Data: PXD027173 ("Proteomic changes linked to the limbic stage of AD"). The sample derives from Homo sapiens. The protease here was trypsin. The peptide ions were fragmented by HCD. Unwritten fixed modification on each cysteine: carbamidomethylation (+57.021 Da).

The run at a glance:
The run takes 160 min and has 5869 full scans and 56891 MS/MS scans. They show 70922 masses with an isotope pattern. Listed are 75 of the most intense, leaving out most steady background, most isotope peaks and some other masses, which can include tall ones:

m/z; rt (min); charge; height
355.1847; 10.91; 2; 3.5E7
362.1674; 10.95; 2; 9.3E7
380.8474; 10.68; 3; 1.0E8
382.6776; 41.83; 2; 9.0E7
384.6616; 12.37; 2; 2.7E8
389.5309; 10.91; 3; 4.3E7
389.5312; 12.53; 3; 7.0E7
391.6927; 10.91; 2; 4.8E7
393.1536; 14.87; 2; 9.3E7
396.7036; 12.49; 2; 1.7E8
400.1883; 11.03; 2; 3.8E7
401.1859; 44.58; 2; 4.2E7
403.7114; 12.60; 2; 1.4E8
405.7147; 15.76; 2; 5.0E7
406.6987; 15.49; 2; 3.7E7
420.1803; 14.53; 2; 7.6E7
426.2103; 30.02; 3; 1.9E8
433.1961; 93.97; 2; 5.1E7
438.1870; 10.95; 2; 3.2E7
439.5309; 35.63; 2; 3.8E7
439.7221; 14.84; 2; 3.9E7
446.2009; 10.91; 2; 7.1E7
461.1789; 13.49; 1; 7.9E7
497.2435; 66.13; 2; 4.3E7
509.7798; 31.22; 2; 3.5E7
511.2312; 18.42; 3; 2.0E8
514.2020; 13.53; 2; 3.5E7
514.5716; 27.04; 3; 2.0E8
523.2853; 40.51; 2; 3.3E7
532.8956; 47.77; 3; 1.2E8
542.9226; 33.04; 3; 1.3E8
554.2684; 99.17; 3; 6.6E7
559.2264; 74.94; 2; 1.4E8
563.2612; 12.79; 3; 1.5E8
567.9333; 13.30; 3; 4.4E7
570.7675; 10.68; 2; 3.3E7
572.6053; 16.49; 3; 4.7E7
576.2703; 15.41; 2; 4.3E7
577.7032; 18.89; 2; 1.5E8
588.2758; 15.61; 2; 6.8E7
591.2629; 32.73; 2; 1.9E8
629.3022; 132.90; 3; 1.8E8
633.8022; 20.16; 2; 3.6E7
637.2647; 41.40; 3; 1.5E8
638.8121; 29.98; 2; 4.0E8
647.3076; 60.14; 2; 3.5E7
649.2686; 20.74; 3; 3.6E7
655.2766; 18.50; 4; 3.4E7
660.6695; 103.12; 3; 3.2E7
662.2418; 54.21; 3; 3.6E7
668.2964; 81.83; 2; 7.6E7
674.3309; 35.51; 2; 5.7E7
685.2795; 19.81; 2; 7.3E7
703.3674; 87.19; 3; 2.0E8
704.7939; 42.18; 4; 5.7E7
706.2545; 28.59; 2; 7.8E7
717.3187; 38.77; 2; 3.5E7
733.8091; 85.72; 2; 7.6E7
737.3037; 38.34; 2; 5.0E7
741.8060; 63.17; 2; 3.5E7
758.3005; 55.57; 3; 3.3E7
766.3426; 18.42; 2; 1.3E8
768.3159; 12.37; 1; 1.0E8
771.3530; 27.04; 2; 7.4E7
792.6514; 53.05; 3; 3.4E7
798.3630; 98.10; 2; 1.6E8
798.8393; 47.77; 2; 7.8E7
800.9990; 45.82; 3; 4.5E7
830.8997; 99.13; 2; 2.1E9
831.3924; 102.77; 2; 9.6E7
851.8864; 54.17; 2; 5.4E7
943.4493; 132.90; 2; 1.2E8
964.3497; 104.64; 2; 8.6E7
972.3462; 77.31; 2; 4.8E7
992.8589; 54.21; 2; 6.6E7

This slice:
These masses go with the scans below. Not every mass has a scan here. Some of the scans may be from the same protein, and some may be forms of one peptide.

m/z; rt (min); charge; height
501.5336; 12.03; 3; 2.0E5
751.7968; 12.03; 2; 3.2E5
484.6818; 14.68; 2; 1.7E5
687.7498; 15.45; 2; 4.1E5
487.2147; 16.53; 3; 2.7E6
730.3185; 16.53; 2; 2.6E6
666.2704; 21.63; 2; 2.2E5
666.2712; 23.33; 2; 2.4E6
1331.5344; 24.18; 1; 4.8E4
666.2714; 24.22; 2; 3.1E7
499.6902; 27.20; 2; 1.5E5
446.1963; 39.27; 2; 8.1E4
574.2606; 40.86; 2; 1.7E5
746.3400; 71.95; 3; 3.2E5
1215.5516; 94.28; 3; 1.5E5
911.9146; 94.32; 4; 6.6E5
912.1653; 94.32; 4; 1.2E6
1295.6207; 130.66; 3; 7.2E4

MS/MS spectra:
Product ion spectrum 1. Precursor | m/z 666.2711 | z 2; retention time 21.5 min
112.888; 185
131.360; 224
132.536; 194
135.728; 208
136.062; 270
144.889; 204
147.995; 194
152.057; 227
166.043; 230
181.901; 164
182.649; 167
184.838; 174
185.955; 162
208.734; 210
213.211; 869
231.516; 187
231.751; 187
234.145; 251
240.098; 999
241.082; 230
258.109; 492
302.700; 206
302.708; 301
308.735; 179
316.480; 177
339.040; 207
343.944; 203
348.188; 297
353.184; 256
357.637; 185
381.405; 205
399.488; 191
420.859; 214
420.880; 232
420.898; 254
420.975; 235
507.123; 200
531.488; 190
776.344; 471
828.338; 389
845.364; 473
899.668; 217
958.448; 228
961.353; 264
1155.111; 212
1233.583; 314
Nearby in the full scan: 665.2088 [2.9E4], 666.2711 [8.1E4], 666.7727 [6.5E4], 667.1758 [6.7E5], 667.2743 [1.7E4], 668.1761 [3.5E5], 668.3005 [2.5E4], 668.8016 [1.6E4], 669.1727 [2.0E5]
Interpretation: EQLSTS[+79.9663]EENSK
P(correct): 0.50
Close rivals: EQLST[+79.9663]SEENSK, 0.40; EQLS[+79.9663]TSEENSK, 0.05
The site of the modification is ambiguous.
Protein: Alpha-S2-casein (CSN1S2, P02663, Bos taurus), a common contaminant
Assignments (first sequence):
  234.145 y2
  348.188 y3
  961.353 y8
  258.109 b2
  776.344 y7-H3PO4
  240.098 b2-H2O
  241.082 b2-NH3
  353.184 b3-H2O

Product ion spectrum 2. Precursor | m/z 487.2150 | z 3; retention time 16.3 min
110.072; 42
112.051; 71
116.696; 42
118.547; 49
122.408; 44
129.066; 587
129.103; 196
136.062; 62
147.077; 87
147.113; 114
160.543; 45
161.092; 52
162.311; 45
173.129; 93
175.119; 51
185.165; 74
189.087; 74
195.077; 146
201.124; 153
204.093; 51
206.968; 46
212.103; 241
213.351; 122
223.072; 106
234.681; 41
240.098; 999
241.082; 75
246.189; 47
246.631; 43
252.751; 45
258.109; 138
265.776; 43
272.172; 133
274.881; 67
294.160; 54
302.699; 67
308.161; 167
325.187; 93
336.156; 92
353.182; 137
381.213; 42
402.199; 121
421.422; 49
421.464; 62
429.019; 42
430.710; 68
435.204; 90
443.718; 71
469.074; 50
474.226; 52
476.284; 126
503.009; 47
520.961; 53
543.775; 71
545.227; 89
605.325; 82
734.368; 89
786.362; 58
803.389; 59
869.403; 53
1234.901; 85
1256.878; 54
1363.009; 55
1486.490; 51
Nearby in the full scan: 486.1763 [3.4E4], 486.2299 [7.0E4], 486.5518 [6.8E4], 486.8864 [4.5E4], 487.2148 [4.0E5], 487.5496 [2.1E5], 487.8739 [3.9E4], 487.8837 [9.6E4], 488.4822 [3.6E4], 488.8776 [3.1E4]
Interpretation: EQLSTS[+79.9663]EENSKK
P(correct): 0.95
Protein: Alpha-S2-casein (CSN1S2, P02663, Bos taurus), a common contaminant
Assignments:
  147.113 y1
  476.284 y4
  605.325 y5
  734.368 y6
  545.227 y9 2+
  258.109 b2
  129.103 y1-H2O
  294.160 y5-H2O 2+
  803.389 y7-H3PO4
  402.199 y7-H3PO4 2+
  240.098 b2-H2O
  241.082 b2-NH3
  353.182 b3-H2O

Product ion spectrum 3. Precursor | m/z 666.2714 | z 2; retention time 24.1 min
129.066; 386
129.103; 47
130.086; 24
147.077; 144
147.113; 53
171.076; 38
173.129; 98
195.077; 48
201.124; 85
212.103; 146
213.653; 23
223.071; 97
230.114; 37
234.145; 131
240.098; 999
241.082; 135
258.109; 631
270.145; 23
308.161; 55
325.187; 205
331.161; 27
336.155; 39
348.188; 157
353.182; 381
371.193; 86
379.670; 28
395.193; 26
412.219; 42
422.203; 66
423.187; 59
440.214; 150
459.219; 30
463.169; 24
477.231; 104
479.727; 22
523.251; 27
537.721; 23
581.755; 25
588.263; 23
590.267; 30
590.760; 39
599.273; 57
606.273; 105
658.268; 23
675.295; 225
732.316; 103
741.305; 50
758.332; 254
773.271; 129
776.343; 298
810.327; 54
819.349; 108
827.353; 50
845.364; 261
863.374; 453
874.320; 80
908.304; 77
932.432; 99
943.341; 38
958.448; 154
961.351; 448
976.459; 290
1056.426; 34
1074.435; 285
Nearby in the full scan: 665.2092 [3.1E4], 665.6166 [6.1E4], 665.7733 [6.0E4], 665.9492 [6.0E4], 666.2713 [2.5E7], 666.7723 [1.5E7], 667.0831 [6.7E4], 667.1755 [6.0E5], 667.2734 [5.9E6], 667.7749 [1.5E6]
Compared with scan 2, this peptide measures about 128.09 Da lighter. The peaks in common include scan 2's b2 and y1. Shifted by that mass: scan 2's y4 to 348.188 (y3 here), y5 to 477.231 (y4 here), y6 to 606.273 (y5 here).
Interpretation: EQLSTS[+79.9663]EENSK
P(correct): 0.99
Protein: Alpha-S2-casein (CSN1S2, P02663, Bos taurus), a common contaminant
Assignments:
  147.113 y1
  234.145 y2
  348.188 y3
  477.231 y4
  606.273 y5
  773.271 y6
  874.320 y7
  961.351 y8
  1074.435 y9
  537.721 y9 2+
  258.109 b2
  371.193 b3
  129.103 y1-H2O
  130.086 y1-NH3
  331.161 y3-NH3
  459.219 y4-H2O
  588.263 y5-H2O
  675.295 y6-H3PO4
  776.343 y7-H3PO4
  863.374 y8-H3PO4
  943.341 y8-H2O
  976.459 y9-H3PO4
  1056.426 y9-H2O
  240.098 b2-H2O
  241.082 b2-NH3
  353.182 b3-H2O
  440.214 b4-H2O
  230.114 a2
  173.129 int(LS-CO)
  201.124 int(LS)

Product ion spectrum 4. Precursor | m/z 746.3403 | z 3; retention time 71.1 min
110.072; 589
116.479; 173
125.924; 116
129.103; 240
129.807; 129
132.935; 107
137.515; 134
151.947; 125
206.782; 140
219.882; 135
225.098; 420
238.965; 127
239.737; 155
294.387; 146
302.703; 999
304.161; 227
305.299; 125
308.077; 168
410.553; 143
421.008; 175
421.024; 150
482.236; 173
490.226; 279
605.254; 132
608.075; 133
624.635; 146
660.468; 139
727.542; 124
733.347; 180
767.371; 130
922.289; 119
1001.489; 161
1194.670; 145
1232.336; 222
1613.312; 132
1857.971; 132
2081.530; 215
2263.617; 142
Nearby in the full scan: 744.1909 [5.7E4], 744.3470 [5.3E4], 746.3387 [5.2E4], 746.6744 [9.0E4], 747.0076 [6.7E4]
Interpretation: HSSGIVADLSEQS[+79.9663]LKDGEER
P(correct): 0.50
Close rivals: HSSGIVADLS[+79.9663]EQSLKDGEER, 0.40
The site of the modification is ambiguous.
Protein: Protein phosphatase 1 regulatory subunit 7 (PPP1R7, Q15435)
Assignments (first sequence):
  304.161 y2
  490.226 y4
  605.254 y5
  733.347 y6
  225.098 b2
  482.236 b5
  767.371 b8
  1001.489 y19-H3PO4 2+
  110.072 immonium H

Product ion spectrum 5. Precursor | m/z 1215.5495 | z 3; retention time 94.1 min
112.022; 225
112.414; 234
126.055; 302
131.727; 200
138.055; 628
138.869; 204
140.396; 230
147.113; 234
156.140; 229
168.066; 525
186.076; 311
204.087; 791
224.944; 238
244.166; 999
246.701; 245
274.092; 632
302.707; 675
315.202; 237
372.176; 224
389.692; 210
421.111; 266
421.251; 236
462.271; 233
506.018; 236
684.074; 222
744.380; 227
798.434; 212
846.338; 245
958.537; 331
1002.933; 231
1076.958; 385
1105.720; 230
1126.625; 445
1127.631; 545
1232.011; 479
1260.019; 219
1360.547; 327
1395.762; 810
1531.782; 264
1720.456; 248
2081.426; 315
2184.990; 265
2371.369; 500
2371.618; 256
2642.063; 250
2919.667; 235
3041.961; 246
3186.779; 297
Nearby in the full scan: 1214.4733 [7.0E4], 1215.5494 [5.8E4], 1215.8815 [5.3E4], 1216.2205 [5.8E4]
Interpretation: VEDATEREEEGDEGGQTHLS[+79.9663]PTAPAPSAQLFAPK
P(correct): 0.55
Close rivals: other, 0.45
Protein: Myotubularin-related protein 5 (SBF1, O95248), if the peptide is right
Assignments:
  147.113 y1
  244.166 y2
  315.202 y3
  462.271 y4
  958.537 y9
  1126.625 y11
  1395.762 y14
  1360.547 b12
  1260.019 b23 2+
  1127.631 y11 13C

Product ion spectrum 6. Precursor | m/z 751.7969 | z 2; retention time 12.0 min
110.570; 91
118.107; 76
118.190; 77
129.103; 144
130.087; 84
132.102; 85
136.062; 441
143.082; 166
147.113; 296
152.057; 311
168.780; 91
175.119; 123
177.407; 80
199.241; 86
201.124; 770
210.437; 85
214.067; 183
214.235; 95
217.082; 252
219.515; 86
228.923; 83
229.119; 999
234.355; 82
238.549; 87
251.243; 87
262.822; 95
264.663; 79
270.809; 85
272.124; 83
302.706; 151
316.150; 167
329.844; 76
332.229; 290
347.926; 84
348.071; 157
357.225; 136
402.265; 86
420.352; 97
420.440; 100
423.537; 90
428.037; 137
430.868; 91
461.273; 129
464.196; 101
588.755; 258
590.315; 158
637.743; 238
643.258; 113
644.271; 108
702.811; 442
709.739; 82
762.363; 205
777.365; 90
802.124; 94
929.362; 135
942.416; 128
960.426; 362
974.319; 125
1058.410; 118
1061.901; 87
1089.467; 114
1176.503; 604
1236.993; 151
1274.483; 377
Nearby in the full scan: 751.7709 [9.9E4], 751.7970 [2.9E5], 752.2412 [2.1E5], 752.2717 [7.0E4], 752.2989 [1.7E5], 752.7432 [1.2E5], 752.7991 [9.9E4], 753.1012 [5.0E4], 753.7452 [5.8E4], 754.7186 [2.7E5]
Interpretation: VESEES[+79.9663]GDEEGKK
P(correct): 0.99
Protein: Protein phosphatase 1 regulatory subunit 7 (PPP1R7, Q15435)
Assignments:
  147.113 y1
  332.229 y3
  461.273 y4
  590.315 y5
  762.363 y7
  929.362 y8
  1058.410 y9
  1274.483 y11
  637.743 y11 2+
  229.119 b2
  316.150 b3
  129.103 y1-H2O
  130.087 y1-NH3
  960.426 y9-H3PO4
  1089.467 y10-H3PO4
  1176.503 y11-H3PO4
  588.755 y11-H3PO4 2+
  643.258 b6-H3PO4
  201.124 a2
  702.811 precursor-H3PO4 2+
  217.082 int(ES)

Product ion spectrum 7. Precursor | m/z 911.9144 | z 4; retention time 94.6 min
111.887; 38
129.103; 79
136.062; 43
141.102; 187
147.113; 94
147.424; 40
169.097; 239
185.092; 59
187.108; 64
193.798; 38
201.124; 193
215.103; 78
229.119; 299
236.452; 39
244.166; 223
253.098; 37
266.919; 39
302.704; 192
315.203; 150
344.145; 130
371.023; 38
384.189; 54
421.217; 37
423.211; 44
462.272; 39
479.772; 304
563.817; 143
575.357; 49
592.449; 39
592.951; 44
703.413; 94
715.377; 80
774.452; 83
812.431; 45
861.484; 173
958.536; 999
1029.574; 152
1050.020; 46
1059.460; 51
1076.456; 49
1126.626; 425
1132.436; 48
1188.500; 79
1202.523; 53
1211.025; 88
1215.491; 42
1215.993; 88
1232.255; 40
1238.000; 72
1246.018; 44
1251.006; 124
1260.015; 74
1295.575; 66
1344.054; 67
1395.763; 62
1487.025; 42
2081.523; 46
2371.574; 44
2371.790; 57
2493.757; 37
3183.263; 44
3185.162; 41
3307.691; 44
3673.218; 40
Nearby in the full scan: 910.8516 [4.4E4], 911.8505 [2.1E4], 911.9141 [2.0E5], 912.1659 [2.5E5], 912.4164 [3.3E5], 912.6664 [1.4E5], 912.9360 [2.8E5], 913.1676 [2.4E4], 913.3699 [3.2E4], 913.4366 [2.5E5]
Interpretation: VEDATEREEEGDEGGQTHLS[+79.9663]PTAPAPSAQLFAPK
P(correct): 0.90
Close rivals: VEDATEREEEGDEGGQT[+79.9663]HLSPTAPAPSAQLFAPK, 0.10
The site of the modification is ambiguous.
Protein: Myotubularin-related protein 5 (SBF1, O95248)
Assignments (first sequence):
  147.113 y1
  244.166 y2
  315.203 y3
  462.272 y4
  575.357 y5
  703.413 y6
  774.452 y7
  861.484 y8
  958.536 y9
  479.772 y9 2+
  1029.574 y10
  1126.626 y11
  563.817 y11 2+
  1395.763 y14
  1050.020 y20 2+
  229.119 b2
  344.145 b3
  1059.460 b9
  1188.500 b10
  1260.015 b23 2+
  1344.054 b25 2+
  129.103 y1-H2O
  1076.456 b20-H3PO4 2+
  1215.491 b22-H2O 2+
  1215.993 b22-NH3 2+
  1211.025 b23-H3PO4 2+
  1251.006 b23-H2O 2+
  201.124 a2
  141.102 int(AP-CO)
  169.097 int(AP)
  185.092 int(PS)
  384.189 int(PSAQ)

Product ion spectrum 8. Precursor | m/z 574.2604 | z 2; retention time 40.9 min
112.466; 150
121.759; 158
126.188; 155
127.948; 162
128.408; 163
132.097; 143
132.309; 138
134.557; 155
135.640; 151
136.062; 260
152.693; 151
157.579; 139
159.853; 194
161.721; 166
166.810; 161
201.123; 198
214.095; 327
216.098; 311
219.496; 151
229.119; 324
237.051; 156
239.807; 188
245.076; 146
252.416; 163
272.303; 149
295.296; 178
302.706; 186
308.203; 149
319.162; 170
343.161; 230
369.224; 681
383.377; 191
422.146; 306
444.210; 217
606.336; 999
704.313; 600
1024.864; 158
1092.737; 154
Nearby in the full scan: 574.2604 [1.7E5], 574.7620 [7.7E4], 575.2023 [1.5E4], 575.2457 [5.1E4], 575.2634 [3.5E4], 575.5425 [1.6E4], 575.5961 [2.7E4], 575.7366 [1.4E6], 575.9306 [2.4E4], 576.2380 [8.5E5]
Interpretation: LDNTPAS[+79.9663]PPR
P(correct): 0.90
Protein: Transforming acidic coiled-coil-containing protein 2 (TACC2, O95359)
Assignments:
  369.224 y3
  704.313 y6
  229.119 b2
  343.161 b3
  444.210 b4
  606.336 y6-H3PO4
  201.123 a2

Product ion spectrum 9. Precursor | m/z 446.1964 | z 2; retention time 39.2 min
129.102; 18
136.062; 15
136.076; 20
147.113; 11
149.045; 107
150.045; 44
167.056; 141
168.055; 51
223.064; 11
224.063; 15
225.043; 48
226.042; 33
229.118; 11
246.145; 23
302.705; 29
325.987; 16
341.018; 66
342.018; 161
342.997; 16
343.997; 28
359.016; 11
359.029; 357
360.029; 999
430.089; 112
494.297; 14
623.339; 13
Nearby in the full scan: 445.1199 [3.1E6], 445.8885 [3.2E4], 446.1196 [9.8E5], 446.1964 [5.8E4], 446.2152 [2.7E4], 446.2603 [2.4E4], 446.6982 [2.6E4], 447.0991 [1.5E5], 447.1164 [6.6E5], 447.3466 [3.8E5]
Interpretation: S[+79.9663]TEVFTK
P(correct): 0.55
Close rivals: ST[+79.9663]EVFTK, 0.20; other, 0.25
The site of the modification is ambiguous.
Protein: Alpha-S2-casein (CSN1S2, P02663, Bos taurus), a common contaminant, if the peptide is right
Assignments (first sequence):
  147.113 y1
  494.297 y4
  623.339 y5
  129.102 y1-H2O

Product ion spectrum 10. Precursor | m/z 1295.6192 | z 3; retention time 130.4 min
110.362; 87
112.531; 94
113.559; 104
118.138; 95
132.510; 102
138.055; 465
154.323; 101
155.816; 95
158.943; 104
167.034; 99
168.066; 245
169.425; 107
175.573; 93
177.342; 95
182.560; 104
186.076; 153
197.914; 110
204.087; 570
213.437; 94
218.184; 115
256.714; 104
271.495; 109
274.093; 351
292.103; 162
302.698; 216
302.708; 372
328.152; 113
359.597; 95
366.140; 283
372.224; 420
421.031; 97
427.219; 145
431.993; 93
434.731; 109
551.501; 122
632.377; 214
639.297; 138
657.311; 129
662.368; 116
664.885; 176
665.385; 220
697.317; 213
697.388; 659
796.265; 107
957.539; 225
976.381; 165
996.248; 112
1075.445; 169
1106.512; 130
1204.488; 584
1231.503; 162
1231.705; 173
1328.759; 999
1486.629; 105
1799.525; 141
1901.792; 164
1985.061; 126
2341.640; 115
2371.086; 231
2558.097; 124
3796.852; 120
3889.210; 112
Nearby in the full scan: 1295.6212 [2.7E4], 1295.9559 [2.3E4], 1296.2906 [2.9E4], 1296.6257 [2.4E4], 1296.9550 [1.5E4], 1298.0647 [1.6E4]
Interpretation: S[+79.9663]HSLDDLQVEPGAEQDVPTEVTEPPPQIVPEVPQK
P(correct): 0.45
Close rivals: SHS[+79.9663]LDDLQVEPGAEQDVPTEVTEPPPQIVPEVPQK, 0.15; other, 0.40
The site of the modification is ambiguous.
Protein: SAM and SH3 domain-containing protein 1 (SASH1, O94885), if the peptide is right
Assignments (first sequence):
  372.224 y3
  697.388 y6
  1231.705 y11
  1328.759 y12
  664.885 y12 2+
  1985.061 y18
  976.381 b8
  1075.445 b9
  1204.488 b10
  1106.512 b10-H3PO4
  328.152 int(PTE)
  427.219 int(VPTE)
  632.377 int(PPPQIV)
  657.311 int(PTEVTE)
  665.385 y12 2+ 13C

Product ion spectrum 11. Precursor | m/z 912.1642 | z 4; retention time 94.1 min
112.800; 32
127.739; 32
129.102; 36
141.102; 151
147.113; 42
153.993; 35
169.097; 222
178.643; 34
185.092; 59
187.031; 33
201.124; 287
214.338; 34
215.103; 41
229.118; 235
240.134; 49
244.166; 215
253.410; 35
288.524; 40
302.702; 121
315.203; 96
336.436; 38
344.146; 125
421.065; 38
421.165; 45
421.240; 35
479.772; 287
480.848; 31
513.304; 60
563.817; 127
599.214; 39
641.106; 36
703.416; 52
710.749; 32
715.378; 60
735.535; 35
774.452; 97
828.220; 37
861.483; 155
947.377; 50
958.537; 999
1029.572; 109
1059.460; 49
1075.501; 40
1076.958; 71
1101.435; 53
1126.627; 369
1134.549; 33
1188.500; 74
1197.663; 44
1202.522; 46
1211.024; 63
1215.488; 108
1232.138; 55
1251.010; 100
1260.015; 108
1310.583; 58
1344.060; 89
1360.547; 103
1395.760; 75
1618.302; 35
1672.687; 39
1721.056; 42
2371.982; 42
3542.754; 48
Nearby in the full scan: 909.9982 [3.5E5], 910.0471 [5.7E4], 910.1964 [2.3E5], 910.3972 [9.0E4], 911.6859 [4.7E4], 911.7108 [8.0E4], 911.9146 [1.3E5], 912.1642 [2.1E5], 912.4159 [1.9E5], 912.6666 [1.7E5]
Interpretation: VEDATEREEEGDEGGQTHLS[+79.9663]PTAPAPSAQLFAPK with an M+1 precursor
P(correct): 0.85
Close rivals: VEDATEREEEGDEGGQT[+79.9663]HLSPTAPAPSAQLFAPK with an M+1 precursor, 0.05
The site of the modification is ambiguous.
Protein: Myotubularin-related protein 5 (SBF1, O95248)
Assignments (first sequence):
  147.113 y1
  244.166 y2
  315.203 y3
  703.416 y6
  774.452 y7
  861.483 y8
  958.537 y9
  479.772 y9 2+
  1029.572 y10
  1126.627 y11
  563.817 y11 2+
  1197.663 y12
  1395.760 y14
  229.118 b2
  344.146 b3
  1059.460 b9
  1188.500 b10
  1360.547 b12
  1260.015 b23 2+
  1344.060 b25 2+
  129.102 y1-H2O
  1134.549 y22-NH3 2+
  1215.488 b22-H2O 2+
  1211.024 b23-H3PO4 2+
  1251.010 b23-H2O 2+
  201.124 a2
  141.102 int(AP-CO)
  169.097 int(AP)
  185.092 int(PS)
  240.134 int(APA)

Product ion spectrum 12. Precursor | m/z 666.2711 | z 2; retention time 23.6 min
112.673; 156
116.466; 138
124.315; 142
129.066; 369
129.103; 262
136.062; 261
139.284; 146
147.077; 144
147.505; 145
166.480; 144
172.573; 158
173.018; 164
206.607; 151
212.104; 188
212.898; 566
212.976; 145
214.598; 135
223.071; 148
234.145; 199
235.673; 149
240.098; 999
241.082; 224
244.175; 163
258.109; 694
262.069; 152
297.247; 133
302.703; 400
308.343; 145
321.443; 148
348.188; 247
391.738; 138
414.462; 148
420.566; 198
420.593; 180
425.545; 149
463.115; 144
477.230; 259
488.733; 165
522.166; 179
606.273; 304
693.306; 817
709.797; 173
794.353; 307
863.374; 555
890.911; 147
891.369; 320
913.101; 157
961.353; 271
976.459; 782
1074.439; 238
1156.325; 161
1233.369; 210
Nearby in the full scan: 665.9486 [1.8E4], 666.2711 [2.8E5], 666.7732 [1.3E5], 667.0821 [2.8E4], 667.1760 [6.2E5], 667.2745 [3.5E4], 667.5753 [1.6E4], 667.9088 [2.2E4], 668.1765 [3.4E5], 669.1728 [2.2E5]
Same precursor as scan 3. A modification may sit on another residue here, which would move the fragments between the two sites. The peaks in common include scan 3's b2, y2, y3, y4, y5, y8 and y9.
Interpretation: EQLS[+79.9663]TSEENSK
P(correct): 0.99
Protein: Alpha-S2-casein (CSN1S2, P02663, Bos taurus), a common contaminant
Assignments:
  234.145 y2
  348.188 y3
  477.230 y4
  606.273 y5
  693.306 y6
  794.353 y7
  961.353 y8
  1074.439 y9
  258.109 b2
  129.103 y1-H2O
  863.374 y8-H3PO4
  976.459 y9-H3PO4
  488.733 y9-H3PO4 2+
  240.098 b2-H2O
  241.082 b2-NH3

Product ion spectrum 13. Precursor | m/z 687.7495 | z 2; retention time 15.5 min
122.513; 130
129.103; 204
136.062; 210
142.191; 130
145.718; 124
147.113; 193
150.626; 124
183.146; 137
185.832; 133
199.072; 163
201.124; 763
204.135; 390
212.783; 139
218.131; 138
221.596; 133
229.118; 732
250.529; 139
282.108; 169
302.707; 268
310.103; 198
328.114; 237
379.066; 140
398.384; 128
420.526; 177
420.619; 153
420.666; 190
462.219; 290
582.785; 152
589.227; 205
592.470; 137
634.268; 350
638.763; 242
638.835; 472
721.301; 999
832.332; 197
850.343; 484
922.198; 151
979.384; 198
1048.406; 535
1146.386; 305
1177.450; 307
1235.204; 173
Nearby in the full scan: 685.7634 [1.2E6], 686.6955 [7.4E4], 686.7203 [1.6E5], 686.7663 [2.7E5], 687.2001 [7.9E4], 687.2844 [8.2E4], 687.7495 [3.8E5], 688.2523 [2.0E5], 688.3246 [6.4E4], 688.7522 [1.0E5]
Against scan 6, the neutral mass is about 128.09 Da lighter. Recurring here: scan 6's b2 and y1. Moved by the same mass: scan 6's y3 to 204.135 (y2 here), y5 to 462.219 (y4 here), y7 to 634.268 (y6 here), y11 to 1146.386 (y10 here).
Interpretation: VES[+79.9663]EESGDEEGK
P(correct): 0.99
Protein: Protein phosphatase 1 regulatory subunit 7 (PPP1R7, Q15435)
Assignments:
  147.113 y1
  204.135 y2
  462.219 y4
  634.268 y6
  721.301 y7
  850.343 y8
  979.384 y9
  1146.386 y10
  229.118 b2
  129.103 y1-H2O
  832.332 y8-H2O
  1048.406 y10-H3PO4
  1177.450 y11-H3PO4
  589.227 y11-H3PO4 2+
  201.124 a2
  638.763 precursor-H3PO4 2+

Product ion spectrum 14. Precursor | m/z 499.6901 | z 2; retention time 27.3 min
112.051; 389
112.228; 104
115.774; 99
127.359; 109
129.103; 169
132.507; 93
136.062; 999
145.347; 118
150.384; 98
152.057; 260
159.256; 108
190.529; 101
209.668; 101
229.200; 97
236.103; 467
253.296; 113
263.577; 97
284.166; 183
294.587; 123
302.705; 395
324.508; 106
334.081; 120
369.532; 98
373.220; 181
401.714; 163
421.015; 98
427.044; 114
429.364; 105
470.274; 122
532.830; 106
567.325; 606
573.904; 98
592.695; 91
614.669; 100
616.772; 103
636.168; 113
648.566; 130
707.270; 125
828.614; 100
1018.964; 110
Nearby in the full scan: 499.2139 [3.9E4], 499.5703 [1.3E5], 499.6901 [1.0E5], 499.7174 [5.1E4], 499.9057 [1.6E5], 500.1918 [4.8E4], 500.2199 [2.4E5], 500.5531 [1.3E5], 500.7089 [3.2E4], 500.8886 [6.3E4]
Interpretation: S[+79.9663]PS[+79.9663]PPPTR
P(correct): 0.90
Protein: Serine/arginine repetitive matrix protein 1 (SRRM1, Q8IYB3)
Assignments:
  373.220 y3
  470.274 y4
  567.325 y5
  284.166 y5 2+
  334.081 b3-H3PO4

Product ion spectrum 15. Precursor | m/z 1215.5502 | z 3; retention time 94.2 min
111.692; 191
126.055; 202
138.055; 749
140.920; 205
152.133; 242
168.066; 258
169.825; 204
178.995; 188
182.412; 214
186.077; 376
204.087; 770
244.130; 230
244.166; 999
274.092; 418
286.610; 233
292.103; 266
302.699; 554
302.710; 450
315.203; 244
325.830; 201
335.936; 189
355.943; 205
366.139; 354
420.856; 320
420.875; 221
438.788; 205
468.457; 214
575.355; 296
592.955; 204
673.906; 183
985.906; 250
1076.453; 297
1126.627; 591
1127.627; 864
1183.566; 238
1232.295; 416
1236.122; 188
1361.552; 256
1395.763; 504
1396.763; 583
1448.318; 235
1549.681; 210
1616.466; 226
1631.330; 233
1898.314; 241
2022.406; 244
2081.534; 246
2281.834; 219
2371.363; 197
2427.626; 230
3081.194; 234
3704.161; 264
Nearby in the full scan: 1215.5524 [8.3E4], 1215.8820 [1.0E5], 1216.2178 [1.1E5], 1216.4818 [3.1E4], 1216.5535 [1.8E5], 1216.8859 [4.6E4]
Interpretation: VEDATEREEEGDEGGQTHLS[+79.9663]PTAPAPSAQLFAPK
P(correct): 0.45
Close rivals: VEDAT[+79.9663]EREEEGDEGGQTHLSPTAPAPSAQLFAPK, 0.10; other, 0.45
The site of the modification is ambiguous.
Protein: Myotubularin-related protein 5 (SBF1, O95248), if the peptide is right
Assignments (first sequence):
  244.166 y2
  315.203 y3
  575.355 y5
  1126.627 y11
  1395.763 y14
  1076.453 b20-H3PO4 2+
  1396.763 y14 13C

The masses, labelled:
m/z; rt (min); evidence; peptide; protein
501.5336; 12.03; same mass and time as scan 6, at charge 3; VESEES[+79.9663]GDEEGKK; PPP1R7
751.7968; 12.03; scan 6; VESEES[+79.9663]GDEEGKK; PPP1R7
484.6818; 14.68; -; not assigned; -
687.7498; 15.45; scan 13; VES[+79.9663]EESGDEEGK; PPP1R7
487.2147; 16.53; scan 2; EQLSTS[+79.9663]EENSKK; CSN1S2 of Bos taurus, a contaminant
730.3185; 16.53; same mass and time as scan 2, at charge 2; EQLSTS[+79.9663]EENSKK; CSN1S2 of Bos taurus, a contaminant
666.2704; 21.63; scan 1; EQLSTS[+79.9663]EENSK (site uncertain); CSN1S2 of Bos taurus, a contaminant
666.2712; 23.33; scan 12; EQLS[+79.9663]TSEENSK; CSN1S2 of Bos taurus, a contaminant
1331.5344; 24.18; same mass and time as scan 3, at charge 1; EQLSTS[+79.9663]EENSK; CSN1S2 of Bos taurus, a contaminant
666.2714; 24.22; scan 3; EQLSTS[+79.9663]EENSK; CSN1S2 of Bos taurus, a contaminant
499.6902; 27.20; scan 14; S[+79.9663]PS[+79.9663]PPPTR; SRRM1
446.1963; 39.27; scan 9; S[+79.9663]TEVFTK (uncertain); CSN1S2 of Bos taurus, a contaminant, if the peptide is right
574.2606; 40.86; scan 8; LDNTPAS[+79.9663]PPR; TACC2
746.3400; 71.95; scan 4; HSSGIVADLSEQS[+79.9663]LKDGEER (site uncertain); PPP1R7
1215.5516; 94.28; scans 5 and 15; VEDATEREEEGDEGGQTHLS[+79.9663]PTAPAPSAQLFAPK (uncertain); SBF1, if the peptide is right
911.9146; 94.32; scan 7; VEDATEREEEGDEGGQTHLS[+79.9663]PTAPAPSAQLFAPK (site uncertain); SBF1
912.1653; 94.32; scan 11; VEDATEREEEGDEGGQTHLS[+79.9663]PTAPAPSAQLFAPK with an M+1 precursor (site uncertain); SBF1
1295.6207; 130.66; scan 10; S[+79.9663]HSLDDLQVEPGAEQDVPTEVTEPPPQIVPEVPQK (only a guess); SASH1, if the peptide is right

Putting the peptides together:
- Scans 1, 2, 3 and 12: 2 peptides of Alpha-S2-casein (CSN1S2, P02663, Bos taurus), a common contaminant. These scans cover residues 141-152 of its 222 residues. Scan 9 may belong here too.
- Scans 4, 6 and 13: 3 peptides of Protein phosphatase 1 regulatory subunit 7 (PPP1R7, Q15435). These scans cover residues 22-54 of its 360 residues.